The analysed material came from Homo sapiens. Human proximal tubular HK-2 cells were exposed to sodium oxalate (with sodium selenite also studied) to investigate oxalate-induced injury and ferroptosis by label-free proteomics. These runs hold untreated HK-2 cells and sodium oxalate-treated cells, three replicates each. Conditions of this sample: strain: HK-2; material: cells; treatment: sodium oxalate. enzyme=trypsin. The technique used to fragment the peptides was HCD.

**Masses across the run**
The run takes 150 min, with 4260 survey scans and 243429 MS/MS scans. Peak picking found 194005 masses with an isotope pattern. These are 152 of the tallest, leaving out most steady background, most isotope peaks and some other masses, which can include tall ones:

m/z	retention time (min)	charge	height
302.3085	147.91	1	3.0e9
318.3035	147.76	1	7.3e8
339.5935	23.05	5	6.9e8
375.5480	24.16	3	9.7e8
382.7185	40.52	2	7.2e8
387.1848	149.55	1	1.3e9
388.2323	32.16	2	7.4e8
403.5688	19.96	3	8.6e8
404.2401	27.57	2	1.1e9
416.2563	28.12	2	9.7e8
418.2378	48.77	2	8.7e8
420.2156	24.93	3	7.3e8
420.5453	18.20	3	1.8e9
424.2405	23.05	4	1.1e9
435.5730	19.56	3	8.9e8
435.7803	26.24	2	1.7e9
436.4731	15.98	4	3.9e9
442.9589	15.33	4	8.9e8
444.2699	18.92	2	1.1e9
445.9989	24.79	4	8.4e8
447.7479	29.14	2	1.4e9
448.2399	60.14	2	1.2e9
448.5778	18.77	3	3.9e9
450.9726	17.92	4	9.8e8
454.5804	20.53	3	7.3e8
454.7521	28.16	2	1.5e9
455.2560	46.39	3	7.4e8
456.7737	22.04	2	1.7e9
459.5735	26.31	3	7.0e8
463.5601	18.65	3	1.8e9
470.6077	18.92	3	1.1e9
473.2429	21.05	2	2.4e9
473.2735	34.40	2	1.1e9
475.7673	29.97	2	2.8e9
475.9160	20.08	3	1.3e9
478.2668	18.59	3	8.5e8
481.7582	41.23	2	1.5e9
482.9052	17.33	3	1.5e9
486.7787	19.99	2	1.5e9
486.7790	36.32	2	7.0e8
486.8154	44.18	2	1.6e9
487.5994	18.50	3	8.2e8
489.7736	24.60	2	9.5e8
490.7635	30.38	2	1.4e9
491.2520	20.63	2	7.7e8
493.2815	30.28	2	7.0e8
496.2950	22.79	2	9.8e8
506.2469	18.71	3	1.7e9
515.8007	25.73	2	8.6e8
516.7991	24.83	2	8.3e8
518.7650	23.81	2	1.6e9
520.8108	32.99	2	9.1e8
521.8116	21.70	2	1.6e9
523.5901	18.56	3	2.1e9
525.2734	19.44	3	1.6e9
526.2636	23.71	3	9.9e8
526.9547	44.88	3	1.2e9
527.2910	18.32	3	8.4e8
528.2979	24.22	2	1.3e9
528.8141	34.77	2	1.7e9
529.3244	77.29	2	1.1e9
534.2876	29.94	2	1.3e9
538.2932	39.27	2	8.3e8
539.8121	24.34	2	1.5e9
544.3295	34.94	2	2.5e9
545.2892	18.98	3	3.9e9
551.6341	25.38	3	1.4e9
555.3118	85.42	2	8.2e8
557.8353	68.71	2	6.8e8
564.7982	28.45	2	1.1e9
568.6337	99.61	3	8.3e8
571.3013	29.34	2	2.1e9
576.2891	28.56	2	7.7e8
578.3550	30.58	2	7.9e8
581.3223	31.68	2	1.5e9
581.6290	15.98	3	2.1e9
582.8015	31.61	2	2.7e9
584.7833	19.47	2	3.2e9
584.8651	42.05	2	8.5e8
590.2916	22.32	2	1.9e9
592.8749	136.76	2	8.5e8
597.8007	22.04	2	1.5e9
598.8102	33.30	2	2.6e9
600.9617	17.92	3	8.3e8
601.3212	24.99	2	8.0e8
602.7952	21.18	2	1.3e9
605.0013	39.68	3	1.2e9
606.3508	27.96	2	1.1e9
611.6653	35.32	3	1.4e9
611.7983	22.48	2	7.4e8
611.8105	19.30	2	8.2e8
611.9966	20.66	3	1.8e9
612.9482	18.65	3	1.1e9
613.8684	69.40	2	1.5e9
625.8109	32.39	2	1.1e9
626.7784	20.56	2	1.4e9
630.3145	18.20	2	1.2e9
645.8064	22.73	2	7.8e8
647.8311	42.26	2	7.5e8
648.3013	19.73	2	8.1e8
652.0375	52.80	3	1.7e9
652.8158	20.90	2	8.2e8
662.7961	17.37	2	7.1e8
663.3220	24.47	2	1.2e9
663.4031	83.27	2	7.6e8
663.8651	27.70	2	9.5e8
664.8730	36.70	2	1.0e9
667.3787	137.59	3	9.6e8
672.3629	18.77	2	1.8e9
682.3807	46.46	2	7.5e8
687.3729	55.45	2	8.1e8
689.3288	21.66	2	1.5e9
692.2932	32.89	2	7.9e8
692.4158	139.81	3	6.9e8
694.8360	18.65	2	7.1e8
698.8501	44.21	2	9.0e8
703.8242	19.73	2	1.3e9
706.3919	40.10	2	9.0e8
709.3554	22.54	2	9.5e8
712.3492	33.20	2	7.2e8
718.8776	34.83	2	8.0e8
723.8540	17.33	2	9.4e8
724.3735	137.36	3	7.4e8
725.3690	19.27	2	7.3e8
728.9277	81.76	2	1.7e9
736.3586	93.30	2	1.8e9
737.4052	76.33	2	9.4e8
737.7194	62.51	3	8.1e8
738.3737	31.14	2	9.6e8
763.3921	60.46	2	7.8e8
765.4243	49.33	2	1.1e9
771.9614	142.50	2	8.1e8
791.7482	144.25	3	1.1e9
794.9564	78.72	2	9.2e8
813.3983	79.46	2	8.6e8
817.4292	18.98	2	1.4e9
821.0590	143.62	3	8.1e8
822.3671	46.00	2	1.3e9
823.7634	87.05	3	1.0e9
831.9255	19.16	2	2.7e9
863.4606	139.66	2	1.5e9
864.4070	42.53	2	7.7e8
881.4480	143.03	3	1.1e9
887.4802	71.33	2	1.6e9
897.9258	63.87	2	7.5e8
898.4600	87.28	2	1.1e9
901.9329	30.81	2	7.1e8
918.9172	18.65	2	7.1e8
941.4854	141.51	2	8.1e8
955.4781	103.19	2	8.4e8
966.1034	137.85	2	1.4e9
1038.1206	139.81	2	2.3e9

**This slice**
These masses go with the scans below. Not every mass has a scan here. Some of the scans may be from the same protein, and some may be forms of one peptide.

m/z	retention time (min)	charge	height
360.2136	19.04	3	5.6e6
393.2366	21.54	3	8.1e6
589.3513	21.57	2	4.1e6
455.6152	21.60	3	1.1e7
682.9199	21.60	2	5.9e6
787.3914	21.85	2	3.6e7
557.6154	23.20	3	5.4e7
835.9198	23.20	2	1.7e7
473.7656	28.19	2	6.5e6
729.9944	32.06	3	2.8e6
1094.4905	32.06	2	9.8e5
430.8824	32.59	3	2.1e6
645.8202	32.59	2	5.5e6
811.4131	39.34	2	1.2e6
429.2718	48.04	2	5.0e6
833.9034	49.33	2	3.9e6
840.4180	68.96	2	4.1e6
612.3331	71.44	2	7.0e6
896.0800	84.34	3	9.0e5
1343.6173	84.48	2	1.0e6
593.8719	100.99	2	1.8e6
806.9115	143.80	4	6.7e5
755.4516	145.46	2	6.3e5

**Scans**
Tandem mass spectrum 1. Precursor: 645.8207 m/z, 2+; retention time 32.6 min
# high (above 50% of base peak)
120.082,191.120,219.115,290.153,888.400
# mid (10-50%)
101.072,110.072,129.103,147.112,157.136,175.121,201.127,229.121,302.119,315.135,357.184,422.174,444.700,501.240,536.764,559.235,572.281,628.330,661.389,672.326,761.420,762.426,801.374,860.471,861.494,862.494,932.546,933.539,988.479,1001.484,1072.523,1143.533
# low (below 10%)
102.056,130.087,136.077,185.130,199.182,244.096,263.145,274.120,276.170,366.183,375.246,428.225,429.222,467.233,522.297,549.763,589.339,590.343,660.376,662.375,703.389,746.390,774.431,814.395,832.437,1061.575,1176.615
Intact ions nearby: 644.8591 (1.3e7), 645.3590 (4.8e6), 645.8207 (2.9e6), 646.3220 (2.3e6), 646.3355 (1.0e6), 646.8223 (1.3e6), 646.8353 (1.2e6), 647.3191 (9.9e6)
Top hit: FAALSELHC[+57.0215]DK
How sure: high
Source protein: Hemoglobin subunit beta (HBB, P02070, Bos taurus) (or a close relative), a common contaminant
Annotated peaks: 102.056 -> imm(E), 110.072 -> imm(H), 120.082 -> imm(F), 129.103 -> y1-H2O, 130.087 -> y1-NH3, 147.112 -> y1, 157.136 -> int AL-CO, 185.130 -> int AL, 191.120 -> a2, 201.127 -> int LS, 219.115 -> b2, 290.153 -> b3, 422.174 -> y3, 444.700 -> y7^2, 467.233 -> int SELH, 501.240 -> y8^2, 536.764 -> y9^2, 559.235 -> y4, 572.281 -> y10^2, 672.326 -> y5, 801.374 -> y6, 888.400 -> y7, 1001.484 -> y8, 1072.523 -> y9

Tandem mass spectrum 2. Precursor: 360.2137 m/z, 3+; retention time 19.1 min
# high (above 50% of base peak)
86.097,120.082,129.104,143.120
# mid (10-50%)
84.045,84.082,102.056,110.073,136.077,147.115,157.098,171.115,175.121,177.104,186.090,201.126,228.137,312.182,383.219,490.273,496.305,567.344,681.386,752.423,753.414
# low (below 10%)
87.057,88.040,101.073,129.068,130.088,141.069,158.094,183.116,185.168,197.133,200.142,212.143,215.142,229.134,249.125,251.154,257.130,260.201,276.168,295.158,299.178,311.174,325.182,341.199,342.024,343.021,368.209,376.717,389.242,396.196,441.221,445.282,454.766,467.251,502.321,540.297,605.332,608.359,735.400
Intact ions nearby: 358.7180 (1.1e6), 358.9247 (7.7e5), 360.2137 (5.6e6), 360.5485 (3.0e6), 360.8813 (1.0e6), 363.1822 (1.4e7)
Top hit: VAGVANALAHR
How sure: high
Source protein: Hemoglobin subunit beta (HBB, P02070, Bos taurus) (or a close relative), a common contaminant
Annotated peaks: 86.097 -> imm(L/I), 87.057 -> imm(N), 101.073 -> int AG-CO, 110.073 -> imm(H), 129.068 -> int AG, 129.104 -> int GV-CO, 143.120 -> a2, 157.098 -> int GV, 158.094 -> y1-NH3, 171.115 -> b2, 175.121 -> y1, 186.090 -> int AN, 200.142 -> a3, 228.137 -> b3, 295.158 -> y2-NH3, 312.182 -> y2, 341.199 -> y6^2, 376.717 -> y7^2, 383.219 -> y3, 454.766 -> y9^2, 496.305 -> y4, 567.344 -> y5, 681.386 -> y6, 735.400 -> y7-NH3, 752.423 -> y7

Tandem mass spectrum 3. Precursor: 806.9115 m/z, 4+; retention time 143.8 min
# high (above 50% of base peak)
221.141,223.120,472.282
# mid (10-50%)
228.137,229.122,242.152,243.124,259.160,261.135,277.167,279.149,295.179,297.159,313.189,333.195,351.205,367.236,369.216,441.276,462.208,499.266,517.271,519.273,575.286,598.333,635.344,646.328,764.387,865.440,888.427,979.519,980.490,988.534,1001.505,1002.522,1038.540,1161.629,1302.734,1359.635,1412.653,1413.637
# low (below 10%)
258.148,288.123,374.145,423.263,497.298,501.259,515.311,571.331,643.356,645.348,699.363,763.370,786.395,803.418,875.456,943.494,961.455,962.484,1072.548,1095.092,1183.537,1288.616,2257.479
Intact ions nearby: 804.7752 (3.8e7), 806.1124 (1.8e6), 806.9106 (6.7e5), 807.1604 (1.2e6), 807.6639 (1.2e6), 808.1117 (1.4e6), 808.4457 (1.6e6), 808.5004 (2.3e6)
Top hit: AFAGDIANQLATDAVQILGGN[+0.9840]GFNTEYPVEK
How sure: fairly high
Lower-ranked matches: AFAGDIANQLATDAVQILGGNGFN[+0.9840]TEYPVEK (very low)
These differ only in where the modification sits.
Source protein: Medium-chain specific acyl-CoA dehydrogenase, mitochondrial (ACADM, P11310)
Annotated peaks under the best match: 228.137 -> int LGG, 258.148 -> y2-H2O, 288.123 -> int ATD, 313.189 -> int QLA, 462.208 -> b5, 472.282 -> y4, 575.286 -> b6, 635.344 -> y5, 646.328 -> b7, 763.370 -> y14^2, 764.387 -> y6, 865.440 -> y7, 888.427 -> b9, 961.455 -> y8-H2O, 1001.505 -> b10, 1072.548 -> b11, 1288.616 -> b13, 1359.635 -> b14, 1412.653 -> y13

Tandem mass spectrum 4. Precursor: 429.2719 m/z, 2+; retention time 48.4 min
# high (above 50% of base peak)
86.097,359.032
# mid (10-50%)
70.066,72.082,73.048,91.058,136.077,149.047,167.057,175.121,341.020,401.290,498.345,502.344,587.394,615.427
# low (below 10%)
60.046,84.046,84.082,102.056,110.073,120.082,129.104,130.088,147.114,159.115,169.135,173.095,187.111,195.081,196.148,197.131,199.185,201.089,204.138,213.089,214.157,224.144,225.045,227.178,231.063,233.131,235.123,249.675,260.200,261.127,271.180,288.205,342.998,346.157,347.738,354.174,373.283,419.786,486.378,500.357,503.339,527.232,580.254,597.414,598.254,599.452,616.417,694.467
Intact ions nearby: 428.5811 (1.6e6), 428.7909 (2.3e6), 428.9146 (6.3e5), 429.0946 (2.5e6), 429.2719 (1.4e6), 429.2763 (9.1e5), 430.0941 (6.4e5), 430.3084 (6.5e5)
Top hit: YPVPLIR
How sure: high
Source protein: Medium-chain specific acyl-CoA dehydrogenase, mitochondrial (ACADM, P11310)
Annotated peaks: 70.066 -> imm(P), 72.082 -> imm(V), 86.097 -> imm(L/I), 136.077 -> imm(Y), 175.121 -> y1, 233.131 -> a2, 249.675 -> y4^2, 261.127 -> b2, 271.180 -> y2-NH3, 288.205 -> y2, 347.738 -> y6^2, 401.290 -> y3, 498.345 -> y4, 597.414 -> y5, 694.467 -> y6

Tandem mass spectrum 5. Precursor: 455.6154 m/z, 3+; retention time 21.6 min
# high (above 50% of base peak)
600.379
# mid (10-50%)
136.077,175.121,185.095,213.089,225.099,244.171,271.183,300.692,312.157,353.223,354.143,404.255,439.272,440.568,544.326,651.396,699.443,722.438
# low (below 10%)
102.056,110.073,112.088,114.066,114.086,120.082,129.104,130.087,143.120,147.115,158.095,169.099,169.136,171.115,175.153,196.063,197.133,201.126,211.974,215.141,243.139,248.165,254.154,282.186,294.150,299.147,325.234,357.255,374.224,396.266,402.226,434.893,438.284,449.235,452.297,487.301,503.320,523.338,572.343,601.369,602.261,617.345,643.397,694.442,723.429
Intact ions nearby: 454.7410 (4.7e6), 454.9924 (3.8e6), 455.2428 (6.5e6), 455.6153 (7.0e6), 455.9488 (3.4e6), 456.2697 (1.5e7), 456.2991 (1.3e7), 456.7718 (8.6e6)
Top hit: RPVVAAGAVGLAQR
How sure: high
Source protein: Medium-chain specific acyl-CoA dehydrogenase, mitochondrial (ACADM, P11310)
Annotated peaks: 112.088 -> imm(R-NH3), 158.095 -> y1-NH3, 175.121 -> y1, 325.234 -> a3, 353.223 -> b3, 452.297 -> b4, 487.301 -> y4, 523.338 -> b5, 544.326 -> y5, 643.397 -> y6, 651.396 -> b7, 694.442 -> a8, 722.438 -> b8

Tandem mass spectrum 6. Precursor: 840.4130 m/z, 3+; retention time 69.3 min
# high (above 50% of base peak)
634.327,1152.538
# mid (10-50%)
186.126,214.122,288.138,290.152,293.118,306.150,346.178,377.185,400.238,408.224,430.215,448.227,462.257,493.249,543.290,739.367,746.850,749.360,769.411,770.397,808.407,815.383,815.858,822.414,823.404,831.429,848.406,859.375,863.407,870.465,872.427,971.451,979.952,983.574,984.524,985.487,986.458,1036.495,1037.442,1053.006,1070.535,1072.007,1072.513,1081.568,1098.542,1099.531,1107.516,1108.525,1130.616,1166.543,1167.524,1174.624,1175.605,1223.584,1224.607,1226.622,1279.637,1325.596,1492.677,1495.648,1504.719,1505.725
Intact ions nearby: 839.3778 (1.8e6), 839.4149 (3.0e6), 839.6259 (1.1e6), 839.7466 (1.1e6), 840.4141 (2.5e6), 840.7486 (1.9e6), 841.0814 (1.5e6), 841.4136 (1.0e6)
Top hit: GTFAALSELHC[+47.9847]DKLHVDPENFK
How sure: fairly high
Source protein: Hemoglobin subunit beta (HBB, P02070, Bos taurus) (or a close relative), a common contaminant
Annotated peaks: 288.138 -> b3-H2O, 290.152 -> int FAA, 306.150 -> b3, 377.185 -> b4, 408.224 -> y3, 430.215 -> b5-H2O, 448.227 -> b5, 493.249 -> y8^2, 543.290 -> b6-H2O, 634.327 -> y5, 746.850 -> y12^2, 749.360 -> y6, 815.383 -> y13^2, 848.406 -> y7, 863.407 -> y14-NH3^2, 971.451 -> y16-NH3^2, 979.952 -> y16^2, 985.487 -> y8, 1036.495 -> y17^2, 1072.007 -> y18^2, 1072.513 -> y18^2 iso1, 1098.542 -> y9, 1107.516 -> y19^2, 1492.677 -> y12

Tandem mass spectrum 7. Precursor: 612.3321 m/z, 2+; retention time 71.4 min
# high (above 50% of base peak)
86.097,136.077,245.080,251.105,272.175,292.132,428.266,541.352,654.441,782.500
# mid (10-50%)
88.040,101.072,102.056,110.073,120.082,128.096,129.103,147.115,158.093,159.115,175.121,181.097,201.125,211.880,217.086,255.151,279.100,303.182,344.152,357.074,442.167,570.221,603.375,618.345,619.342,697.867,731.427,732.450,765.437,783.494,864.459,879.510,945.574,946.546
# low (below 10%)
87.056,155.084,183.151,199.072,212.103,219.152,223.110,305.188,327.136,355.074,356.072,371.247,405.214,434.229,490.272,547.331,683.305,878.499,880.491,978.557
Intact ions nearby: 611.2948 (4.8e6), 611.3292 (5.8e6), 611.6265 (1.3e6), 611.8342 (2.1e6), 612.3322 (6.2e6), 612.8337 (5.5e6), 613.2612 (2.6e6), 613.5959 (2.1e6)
Top hit: DYYQILGVPR
How sure: high
Source protein: DnaJ homolog subfamily A member 3, mitochondrial (DNAJA3, Q96EY1)
Annotated peaks: 86.097 -> imm(L/I), 88.040 -> a1, 101.072 -> imm(Q), 136.077 -> imm(Y), 158.093 -> y1-NH3, 175.121 -> y1, 251.105 -> a2, 255.151 -> y2-NH3, 272.175 -> y2, 279.100 -> b2, 292.132 -> int YQ, 327.136 -> int YY, 371.247 -> y3, 428.266 -> y4, 442.167 -> b3, 541.352 -> y5, 570.221 -> b4, 654.441 -> y6, 683.305 -> b5, 782.500 -> y7, 945.574 -> y8

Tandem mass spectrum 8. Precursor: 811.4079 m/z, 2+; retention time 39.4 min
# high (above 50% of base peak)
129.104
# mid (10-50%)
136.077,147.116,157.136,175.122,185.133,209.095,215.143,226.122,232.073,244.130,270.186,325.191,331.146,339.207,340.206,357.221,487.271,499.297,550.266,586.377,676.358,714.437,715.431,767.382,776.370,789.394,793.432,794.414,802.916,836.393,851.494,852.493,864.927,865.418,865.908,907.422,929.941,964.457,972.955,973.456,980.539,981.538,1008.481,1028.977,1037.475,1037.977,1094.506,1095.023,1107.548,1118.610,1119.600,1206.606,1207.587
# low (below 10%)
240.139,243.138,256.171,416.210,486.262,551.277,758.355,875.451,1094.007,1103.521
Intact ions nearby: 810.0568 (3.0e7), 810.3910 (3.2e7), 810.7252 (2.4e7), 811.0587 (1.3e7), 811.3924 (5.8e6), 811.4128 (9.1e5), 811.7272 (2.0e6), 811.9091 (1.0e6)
Top hit: AIAC[+57.0215]VVTAC[+57.0215]SAELEK
How sure: fairly high
Source protein: Proteasome adapter and scaffold protein ECM29 (ECPAS, Q5VYK3)
Annotated peaks: 129.104 -> y1-H2O, 147.116 -> y1, 157.136 -> a2, 185.133 -> b2, 256.171 -> b3, 416.210 -> b4, 676.358 -> y6, 767.382 -> y14-NH3^2, 836.393 -> y7, 907.422 -> y8, 1008.481 -> y9, 1107.548 -> y10, 1206.606 -> y11

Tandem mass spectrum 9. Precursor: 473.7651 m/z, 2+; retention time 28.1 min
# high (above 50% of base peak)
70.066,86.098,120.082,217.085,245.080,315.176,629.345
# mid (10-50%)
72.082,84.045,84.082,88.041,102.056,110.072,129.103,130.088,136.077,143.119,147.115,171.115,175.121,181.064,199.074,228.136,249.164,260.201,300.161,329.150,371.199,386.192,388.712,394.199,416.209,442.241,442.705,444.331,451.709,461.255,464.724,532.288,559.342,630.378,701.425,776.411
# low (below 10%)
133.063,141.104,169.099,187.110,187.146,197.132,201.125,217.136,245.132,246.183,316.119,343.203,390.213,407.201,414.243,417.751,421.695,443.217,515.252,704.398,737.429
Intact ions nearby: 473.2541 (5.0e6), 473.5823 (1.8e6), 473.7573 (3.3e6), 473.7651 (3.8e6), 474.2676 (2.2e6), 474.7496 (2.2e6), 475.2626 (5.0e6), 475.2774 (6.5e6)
Top hit: GIFPAAAGSR
How sure: high
Source protein: ADP-ribosylation factor-like protein 6-interacting protein 6 (ARL6IP6, Q8N6S5)
Annotated peaks: 70.066 -> imm(P), 86.098 -> imm(L/I), 120.082 -> imm(F), 143.119 -> a2, 171.115 -> b2, 175.121 -> y1, 315.176 -> y7^2, 388.712 -> y8^2, 390.213 -> y4, 461.255 -> y5, 532.288 -> y6, 629.345 -> y7, 776.411 -> y8

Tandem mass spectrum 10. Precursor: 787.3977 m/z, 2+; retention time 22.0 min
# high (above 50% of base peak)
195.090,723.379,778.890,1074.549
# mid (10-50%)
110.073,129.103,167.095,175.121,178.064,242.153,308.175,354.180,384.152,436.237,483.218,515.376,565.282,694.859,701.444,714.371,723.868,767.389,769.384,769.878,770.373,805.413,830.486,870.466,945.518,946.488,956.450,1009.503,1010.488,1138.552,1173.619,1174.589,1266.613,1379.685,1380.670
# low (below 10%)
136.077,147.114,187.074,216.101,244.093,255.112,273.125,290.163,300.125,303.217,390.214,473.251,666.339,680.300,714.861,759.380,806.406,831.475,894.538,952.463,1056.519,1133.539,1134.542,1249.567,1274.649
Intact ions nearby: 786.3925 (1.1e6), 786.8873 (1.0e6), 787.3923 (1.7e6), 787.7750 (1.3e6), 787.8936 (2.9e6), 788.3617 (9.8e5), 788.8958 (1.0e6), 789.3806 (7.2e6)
Top hit: GHLQEGFGC[+57.0215]VVTNR
How sure: fairly high
Source protein: SERPINE1 mRNA-binding protein 1 (SERBP1, Q8NC51)
Annotated peaks: 110.073 -> imm(H), 167.095 -> a2, 175.121 -> y1, 195.090 -> b2, 290.163 -> b3-H2O, 308.175 -> b3, 390.214 -> y3, 436.237 -> b4, 565.282 -> b5, 769.384 -> b7, 778.890 -> p-NH3^2, 805.413 -> y7, 952.463 -> y8, 1009.503 -> y9, 1138.552 -> y10, 1249.567 -> y11-NH3, 1266.613 -> y11, 1379.685 -> y12

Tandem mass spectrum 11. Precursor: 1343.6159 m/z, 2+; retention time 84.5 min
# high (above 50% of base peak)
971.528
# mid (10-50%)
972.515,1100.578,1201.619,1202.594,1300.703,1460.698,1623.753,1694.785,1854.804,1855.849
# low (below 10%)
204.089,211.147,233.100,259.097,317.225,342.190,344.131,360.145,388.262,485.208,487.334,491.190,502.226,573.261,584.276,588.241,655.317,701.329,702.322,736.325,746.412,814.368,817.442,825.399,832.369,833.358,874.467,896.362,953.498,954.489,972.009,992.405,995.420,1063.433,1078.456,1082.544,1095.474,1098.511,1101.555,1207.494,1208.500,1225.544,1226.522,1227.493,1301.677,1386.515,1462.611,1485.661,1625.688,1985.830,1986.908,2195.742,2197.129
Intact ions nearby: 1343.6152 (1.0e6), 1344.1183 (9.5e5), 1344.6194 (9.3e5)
Top hit: MTEEPLMC[+57.0215]AYC[+57.0215]VTEPGAGSDVAGIK
How sure: high
Source protein: Medium-chain specific acyl-CoA dehydrogenase, mitochondrial (ACADM, P11310)
Annotated peaks: 211.147 -> int PL, 233.100 -> b2, 259.097 -> int EE, 317.225 -> y3, 342.190 -> int PLM, 344.131 -> b3-H2O, 360.145 -> int TEE, 388.262 -> y4, 485.208 -> int PGAGSD, 487.334 -> y5, 491.190 -> b4, 573.261 -> int PLMC[+57.0215]A, 588.241 -> b5, 701.329 -> b6, 736.325 -> int PLMC[+57.0215]AY, 746.412 -> y8, 814.368 -> b7-H2O, 817.442 -> y9, 832.369 -> b7, 874.467 -> y10, 953.498 -> y11-H2O, 954.489 -> y11-NH3, 971.528 -> y11, 992.405 -> b8, 1063.433 -> b9, 1082.544 -> y12-H2O, 1098.511 -> y21^2, 1100.578 -> y12, 1201.619 -> y13, 1208.500 -> b10-H2O, 1226.522 -> b10, 1300.703 -> y14, 1386.515 -> b11, 1460.698 -> y15, 1623.753 -> y16, 1694.785 -> y17, 1854.804 -> y18

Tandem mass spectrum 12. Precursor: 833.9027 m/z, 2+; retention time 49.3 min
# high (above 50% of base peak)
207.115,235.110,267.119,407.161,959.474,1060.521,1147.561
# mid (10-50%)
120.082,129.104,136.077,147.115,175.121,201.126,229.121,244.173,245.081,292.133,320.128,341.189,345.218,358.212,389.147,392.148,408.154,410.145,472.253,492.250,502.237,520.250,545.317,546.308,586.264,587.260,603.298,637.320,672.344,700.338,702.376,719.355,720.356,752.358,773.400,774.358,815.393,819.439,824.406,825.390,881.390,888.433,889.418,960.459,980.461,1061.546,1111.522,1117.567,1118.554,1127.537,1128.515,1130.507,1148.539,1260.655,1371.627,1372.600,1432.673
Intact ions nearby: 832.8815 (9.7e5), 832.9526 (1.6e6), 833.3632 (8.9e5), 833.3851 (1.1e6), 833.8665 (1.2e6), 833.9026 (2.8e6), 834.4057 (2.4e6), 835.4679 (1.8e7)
Top hit: SFGDLSTADAVMNNPK
How sure: high
Source protein: Hemoglobin subunit beta (HBB, P02070, Bos taurus) (or a close relative), a common contaminant
Annotated peaks: 120.082 -> imm(F), 129.104 -> y1-H2O, 147.115 -> y1, 201.126 -> int LS, 207.115 -> a2, 229.121 -> int DL, 235.110 -> b2, 244.173 -> y2, 292.133 -> b3, 320.128 -> int FGD, 341.189 -> y3-NH3, 358.212 -> y3, 389.147 -> b4-H2O, 407.161 -> b4, 472.253 -> y4, 492.250 -> a5, 502.237 -> b5-H2O, 520.250 -> b5, 586.264 -> y5-NH3, 603.298 -> y5, 702.376 -> y6, 773.400 -> y7, 825.390 -> p-NH3^2, 888.433 -> y8, 959.474 -> y9, 1060.521 -> y10, 1130.507 -> y11-NH3, 1147.561 -> y11, 1260.655 -> y12, 1432.673 -> y14

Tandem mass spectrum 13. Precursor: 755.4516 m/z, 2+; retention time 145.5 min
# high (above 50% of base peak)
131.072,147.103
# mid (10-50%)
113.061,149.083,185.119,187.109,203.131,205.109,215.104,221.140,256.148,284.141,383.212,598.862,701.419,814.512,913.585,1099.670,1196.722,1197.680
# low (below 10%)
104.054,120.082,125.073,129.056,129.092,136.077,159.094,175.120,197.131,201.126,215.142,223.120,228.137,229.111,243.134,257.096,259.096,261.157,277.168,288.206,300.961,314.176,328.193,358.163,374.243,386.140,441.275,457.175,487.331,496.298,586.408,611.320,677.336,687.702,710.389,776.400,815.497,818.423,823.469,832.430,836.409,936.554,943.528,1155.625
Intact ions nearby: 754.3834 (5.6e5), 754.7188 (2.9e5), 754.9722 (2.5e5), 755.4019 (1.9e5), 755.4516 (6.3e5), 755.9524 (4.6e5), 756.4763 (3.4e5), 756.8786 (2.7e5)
Top hit: DVVPWVLDVILNK
How sure: high
Source protein: Proteasome adapter and scaffold protein ECM29 (ECPAS, Q5VYK3)
Annotated peaks: 159.094 -> imm(W), 187.109 -> a2, 215.104 -> b2, 261.157 -> y2, 314.176 -> b3, 328.193 -> int VLD, 374.243 -> y3, 383.212 -> int VPW, 441.275 -> int LDVI, 487.331 -> y4, 496.298 -> int PWVL, 586.408 -> y5, 598.862 -> y10^2, 701.419 -> y6, 814.512 -> y7, 913.585 -> y8, 1099.670 -> y9, 1196.722 -> y10

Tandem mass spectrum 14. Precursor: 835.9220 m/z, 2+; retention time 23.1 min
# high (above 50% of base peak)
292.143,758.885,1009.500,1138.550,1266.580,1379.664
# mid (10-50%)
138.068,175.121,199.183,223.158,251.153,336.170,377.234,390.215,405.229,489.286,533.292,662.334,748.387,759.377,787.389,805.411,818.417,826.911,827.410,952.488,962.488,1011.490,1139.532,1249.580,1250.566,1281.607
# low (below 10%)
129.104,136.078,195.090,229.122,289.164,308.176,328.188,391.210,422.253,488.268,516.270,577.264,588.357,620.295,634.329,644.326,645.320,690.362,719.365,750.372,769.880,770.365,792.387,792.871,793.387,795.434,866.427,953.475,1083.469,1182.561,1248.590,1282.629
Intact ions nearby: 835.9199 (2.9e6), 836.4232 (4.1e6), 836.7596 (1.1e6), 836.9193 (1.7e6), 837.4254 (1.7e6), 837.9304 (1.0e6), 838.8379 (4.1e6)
Relative to scan 10, this peptide measures about 97.05 Da heavier. Recurring here: scan 10's y1, y3, y7, y9, y10 and y12. Moved by the same mass: scan 10's b2 to 292.143 (b3 here), b3 to 405.229 (b4 here), b4 to 533.292 (b5 here), b5 to 662.334 (b6 here), b7 to 866.427 (b8 here).
Top hit: PGHLQEGFGC[+57.0215]VVTNR
How sure: high
Source protein: SERPINE1 mRNA-binding protein 1 (SERBP1, Q8NC51)
Annotated peaks: 175.121 -> y1, 195.090 -> int GH, 223.158 -> int HL-CO, 251.153 -> int HL, 289.164 -> y2, 292.143 -> b3, 308.176 -> int GHL, 377.234 -> a4, 390.215 -> y3, 405.229 -> b4, 489.286 -> y4, 516.270 -> b5-NH3, 533.292 -> b5, 588.357 -> y5, 644.326 -> b6-H2O, 645.320 -> b6-NH3, 662.334 -> b6, 690.362 -> y12^2, 719.365 -> b7, 748.387 -> y6, 750.372 -> y13-NH3^2, 758.885 -> y13^2, 787.389 -> y14^2, 805.411 -> y7, 826.911 -> p-H2O^2, 827.410 -> p-NH3^2, 866.427 -> b8, 952.488 -> y8, 1009.500 -> y9, 1083.469 -> b10, 1138.550 -> y10, 1182.561 -> b11, 1248.590 -> y11-H2O, 1249.580 -> y11-NH3, 1266.580 -> y11, 1281.607 -> b12, 1379.664 -> y12

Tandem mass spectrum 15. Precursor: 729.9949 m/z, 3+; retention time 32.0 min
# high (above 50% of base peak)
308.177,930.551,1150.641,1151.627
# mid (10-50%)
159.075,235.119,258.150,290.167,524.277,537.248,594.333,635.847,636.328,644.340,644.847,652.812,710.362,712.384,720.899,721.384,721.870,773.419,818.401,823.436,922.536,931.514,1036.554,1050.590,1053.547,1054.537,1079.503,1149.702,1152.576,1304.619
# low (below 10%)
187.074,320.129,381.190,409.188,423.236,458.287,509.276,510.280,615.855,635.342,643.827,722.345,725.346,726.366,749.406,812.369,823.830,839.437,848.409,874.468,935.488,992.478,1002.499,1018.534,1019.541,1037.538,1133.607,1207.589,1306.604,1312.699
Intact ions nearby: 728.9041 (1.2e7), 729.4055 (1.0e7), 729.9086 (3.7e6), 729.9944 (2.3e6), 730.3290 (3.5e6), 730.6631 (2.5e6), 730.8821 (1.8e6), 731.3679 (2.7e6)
Top hit: DAYGSAGFDPGASGSQHSYWK
How sure: fairly high
Source protein: DnaJ homolog subfamily A member 3, mitochondrial (DNAJA3, Q96EY1)
Annotated peaks: 159.075 -> a2, 187.074 -> b2, 652.812 -> y12^2, 812.369 -> y15^2, 848.409 -> y6, 992.478 -> y8, 1079.503 -> y9, 1304.619 -> y12

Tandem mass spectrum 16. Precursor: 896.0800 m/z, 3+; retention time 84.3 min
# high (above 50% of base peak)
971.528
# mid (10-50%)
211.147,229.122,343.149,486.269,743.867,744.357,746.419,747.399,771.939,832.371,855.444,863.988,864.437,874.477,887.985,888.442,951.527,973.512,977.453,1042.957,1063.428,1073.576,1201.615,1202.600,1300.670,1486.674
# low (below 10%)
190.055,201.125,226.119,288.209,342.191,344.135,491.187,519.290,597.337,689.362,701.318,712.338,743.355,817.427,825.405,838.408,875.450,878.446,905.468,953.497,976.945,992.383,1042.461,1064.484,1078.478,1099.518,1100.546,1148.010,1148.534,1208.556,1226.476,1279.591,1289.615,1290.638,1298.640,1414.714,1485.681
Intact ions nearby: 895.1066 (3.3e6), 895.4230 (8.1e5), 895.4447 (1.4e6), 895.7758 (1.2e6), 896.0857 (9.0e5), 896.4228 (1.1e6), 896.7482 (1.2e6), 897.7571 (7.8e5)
Same neutral mass as scan 11, at another charge and at about the same time. The peaks in common include that scan's b6, b7, b8, b9, y9, y10, y11 and y13.
Top hit: MTEEPLMC[+57.0215]AYC[+57.0215]VTEPGAGSDVAGIK
How sure: high
Source protein: Medium-chain specific acyl-CoA dehydrogenase, mitochondrial (ACADM, P11310)
Annotated peaks: 226.119 -> int PGA, 486.269 -> y11^2, 491.187 -> b4, 701.318 -> b6, 817.427 -> y9, 832.371 -> b7, 874.477 -> y10, 953.497 -> y11-H2O, 971.528 -> y11, 992.383 -> b8, 1063.428 -> b9, 1100.546 -> y12, 1201.615 -> y13, 1226.476 -> b10, 1300.670 -> y14

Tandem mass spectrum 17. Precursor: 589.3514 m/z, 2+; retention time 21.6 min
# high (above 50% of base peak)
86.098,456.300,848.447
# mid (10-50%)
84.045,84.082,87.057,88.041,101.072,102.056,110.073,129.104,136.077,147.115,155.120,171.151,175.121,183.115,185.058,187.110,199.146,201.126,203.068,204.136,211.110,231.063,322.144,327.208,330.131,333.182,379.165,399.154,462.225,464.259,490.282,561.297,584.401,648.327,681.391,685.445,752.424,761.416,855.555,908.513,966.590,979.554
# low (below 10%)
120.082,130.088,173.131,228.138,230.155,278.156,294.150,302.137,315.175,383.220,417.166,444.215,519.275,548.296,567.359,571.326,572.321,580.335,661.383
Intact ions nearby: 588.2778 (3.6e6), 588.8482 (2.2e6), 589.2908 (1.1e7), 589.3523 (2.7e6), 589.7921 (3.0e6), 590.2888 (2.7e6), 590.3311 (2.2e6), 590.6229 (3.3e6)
Compared with scan 2, the neutral mass is about 99.07 Da heavier. Recurring here: that scan's y1, y3, y6 and y7. Shifted by that mass: that scan's b3 to 327.208 (b4 here).
Top hit: VVAGVANALAHR
How sure: high
Source protein: Hemoglobin subunit beta (HBB, P02070, Bos taurus) (or a close relative), a common contaminant
Annotated peaks: 86.098 -> imm(L/I), 87.057 -> imm(N), 110.073 -> imm(H), 171.151 -> a2, 175.121 -> y1, 199.146 -> b2, 228.138 -> int VAG, 327.208 -> b4, 383.220 -> y3, 490.282 -> y10^2, 681.391 -> y6, 752.424 -> y7, 908.513 -> y9, 979.554 -> y10

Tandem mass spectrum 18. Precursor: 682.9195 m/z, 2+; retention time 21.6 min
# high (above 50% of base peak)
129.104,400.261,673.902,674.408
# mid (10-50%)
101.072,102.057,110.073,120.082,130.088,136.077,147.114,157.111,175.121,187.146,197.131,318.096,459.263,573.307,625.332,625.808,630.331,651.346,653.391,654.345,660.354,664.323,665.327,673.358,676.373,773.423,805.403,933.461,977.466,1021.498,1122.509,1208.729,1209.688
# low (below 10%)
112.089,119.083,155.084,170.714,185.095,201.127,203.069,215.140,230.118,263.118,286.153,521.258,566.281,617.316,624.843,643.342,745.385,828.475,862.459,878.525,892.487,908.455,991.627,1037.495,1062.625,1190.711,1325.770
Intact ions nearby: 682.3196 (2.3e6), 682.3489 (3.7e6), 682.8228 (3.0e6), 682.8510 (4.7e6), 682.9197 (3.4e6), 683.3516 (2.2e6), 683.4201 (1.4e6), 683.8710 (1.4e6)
Top hit: RPVVAAGAVGLAQR
How sure: medium
Source protein: Medium-chain specific acyl-CoA dehydrogenase, mitochondrial (ACADM, P11310), if the peptide is right
Annotated peaks: 101.072 -> imm(Q), 112.089 -> imm(R-NH3), 157.111 -> y1-H2O, 175.121 -> y1, 286.153 -> y2-NH3, 673.902 -> p-H2O^2, 674.408 -> p-NH3^2, 878.525 -> b10, 991.627 -> b11, 1062.625 -> b12, 1190.711 -> b13, 1208.729 -> y13

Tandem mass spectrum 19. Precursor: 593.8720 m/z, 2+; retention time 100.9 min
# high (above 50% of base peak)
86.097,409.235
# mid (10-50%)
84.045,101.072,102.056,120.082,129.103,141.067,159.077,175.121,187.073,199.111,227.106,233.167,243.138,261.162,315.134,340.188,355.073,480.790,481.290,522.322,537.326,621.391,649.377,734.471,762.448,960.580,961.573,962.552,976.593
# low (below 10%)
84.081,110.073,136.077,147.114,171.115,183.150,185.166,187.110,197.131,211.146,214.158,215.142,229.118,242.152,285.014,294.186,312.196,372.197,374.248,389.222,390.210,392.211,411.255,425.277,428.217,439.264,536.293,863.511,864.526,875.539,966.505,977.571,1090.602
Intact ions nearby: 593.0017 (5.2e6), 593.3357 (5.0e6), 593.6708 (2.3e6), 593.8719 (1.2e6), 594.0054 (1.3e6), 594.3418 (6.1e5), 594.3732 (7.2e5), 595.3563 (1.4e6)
Top hit: LPTLILFQGGK
How sure: high
Source protein: Thioredoxin-related transmembrane protein 2 (TMX2, Q9Y320)
Annotated peaks: 84.045 -> imm(Q-NH3), 84.081 -> imm(K-NH3), 86.097 -> imm(L/I), 101.072 -> imm(Q), 120.082 -> imm(F), 129.103 -> y1-H2O, 147.114 -> y1, 183.150 -> a2, 187.110 -> y2-NH3, 211.146 -> b2, 261.162 -> y3, 294.186 -> b3-H2O, 312.196 -> b3, 372.197 -> y4-NH3, 374.248 -> int ILF, 389.222 -> y4, 425.277 -> b4, 536.293 -> y5, 537.326 -> y10^2, 649.377 -> y6, 762.448 -> y7, 875.539 -> y8, 976.593 -> y9

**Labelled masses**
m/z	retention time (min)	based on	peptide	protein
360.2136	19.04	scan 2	VAGVANALAHR	HBB of Bos taurus (or a close relative), a contaminant
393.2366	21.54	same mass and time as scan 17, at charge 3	VVAGVANALAHR	HBB of Bos taurus (or a close relative), a contaminant
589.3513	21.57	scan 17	VVAGVANALAHR	HBB of Bos taurus (or a close relative), a contaminant
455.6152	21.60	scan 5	RPVVAAGAVGLAQR	ACADM
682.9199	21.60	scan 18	RPVVAAGAVGLAQR (uncertain)	ACADM, if the peptide is right
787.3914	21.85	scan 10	GHLQEGFGC[+57.0215]VVTNR	SERBP1
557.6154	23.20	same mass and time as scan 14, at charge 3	PGHLQEGFGC[+57.0215]VVTNR	SERBP1
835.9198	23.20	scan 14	PGHLQEGFGC[+57.0215]VVTNR	SERBP1
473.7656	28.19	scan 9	GIFPAAAGSR	ARL6IP6
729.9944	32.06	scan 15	DAYGSAGFDPGASGSQHSYWK	DNAJA3
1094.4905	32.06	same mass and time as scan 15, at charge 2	DAYGSAGFDPGASGSQHSYWK	DNAJA3
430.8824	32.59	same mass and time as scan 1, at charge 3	FAALSELHC[+57.0215]DK	HBB of Bos taurus (or a close relative), a contaminant
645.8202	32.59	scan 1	FAALSELHC[+57.0215]DK	HBB of Bos taurus (or a close relative), a contaminant
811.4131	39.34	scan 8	AIAC[+57.0215]VVTAC[+57.0215]SAELEK	ECPAS
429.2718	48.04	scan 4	YPVPLIR	ACADM
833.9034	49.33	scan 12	SFGDLSTADAVMNNPK	HBB of Bos taurus (or a close relative), a contaminant
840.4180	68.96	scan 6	GTFAALSELHC[+47.9847]DKLHVDPENFK	HBB of Bos taurus (or a close relative), a contaminant
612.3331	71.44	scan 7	DYYQILGVPR	DNAJA3
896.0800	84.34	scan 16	MTEEPLMC[+57.0215]AYC[+57.0215]VTEPGAGSDVAGIK	ACADM
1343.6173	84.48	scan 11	MTEEPLMC[+57.0215]AYC[+57.0215]VTEPGAGSDVAGIK	ACADM
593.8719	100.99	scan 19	LPTLILFQGGK	TMX2
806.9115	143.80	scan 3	AFAGDIANQLATDAVQILGGN[+0.9840]GFNTEYPVEK (site uncertain)	ACADM
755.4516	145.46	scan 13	DVVPWVLDVILNK	ECPAS

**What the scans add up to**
- Scans 1, 2, 6, 12 and 17: 5 peptides of Hemoglobin subunit beta (HBB, P02070, Bos taurus), a common contaminant. These scans cover residues 43-58, 82-103 and 132-143 of its 145 residues.
- Scans 3, 4, 5, 11 and 16: 4 peptides of Medium-chain specific acyl-CoA dehydrogenase, mitochondrial (ACADM, P11310). These scans cover residues 73-79, 149-173, 281-294 and 359-389 of its 421 residues. Scan 18 may belong here too.
- Scans 7 and 15: 2 peptides of DnaJ homolog subfamily A member 3, mitochondrial (DNAJA3, Q96EY1). These scans cover residues 93-102 and 155-175 of its 480 residues.
- Scans 8 and 13: 2 peptides of Proteasome adapter and scaffold protein ECM29 (ECPAS, Q5VYK3). These scans cover residues 937-949 and 1591-1605 of its 1845 residues.
- Scans 10 and 14: 2 peptides of SERPINE1 mRNA-binding protein 1 (SERBP1, Q8NC51). These scans cover residues 2-16 of its 408 residues.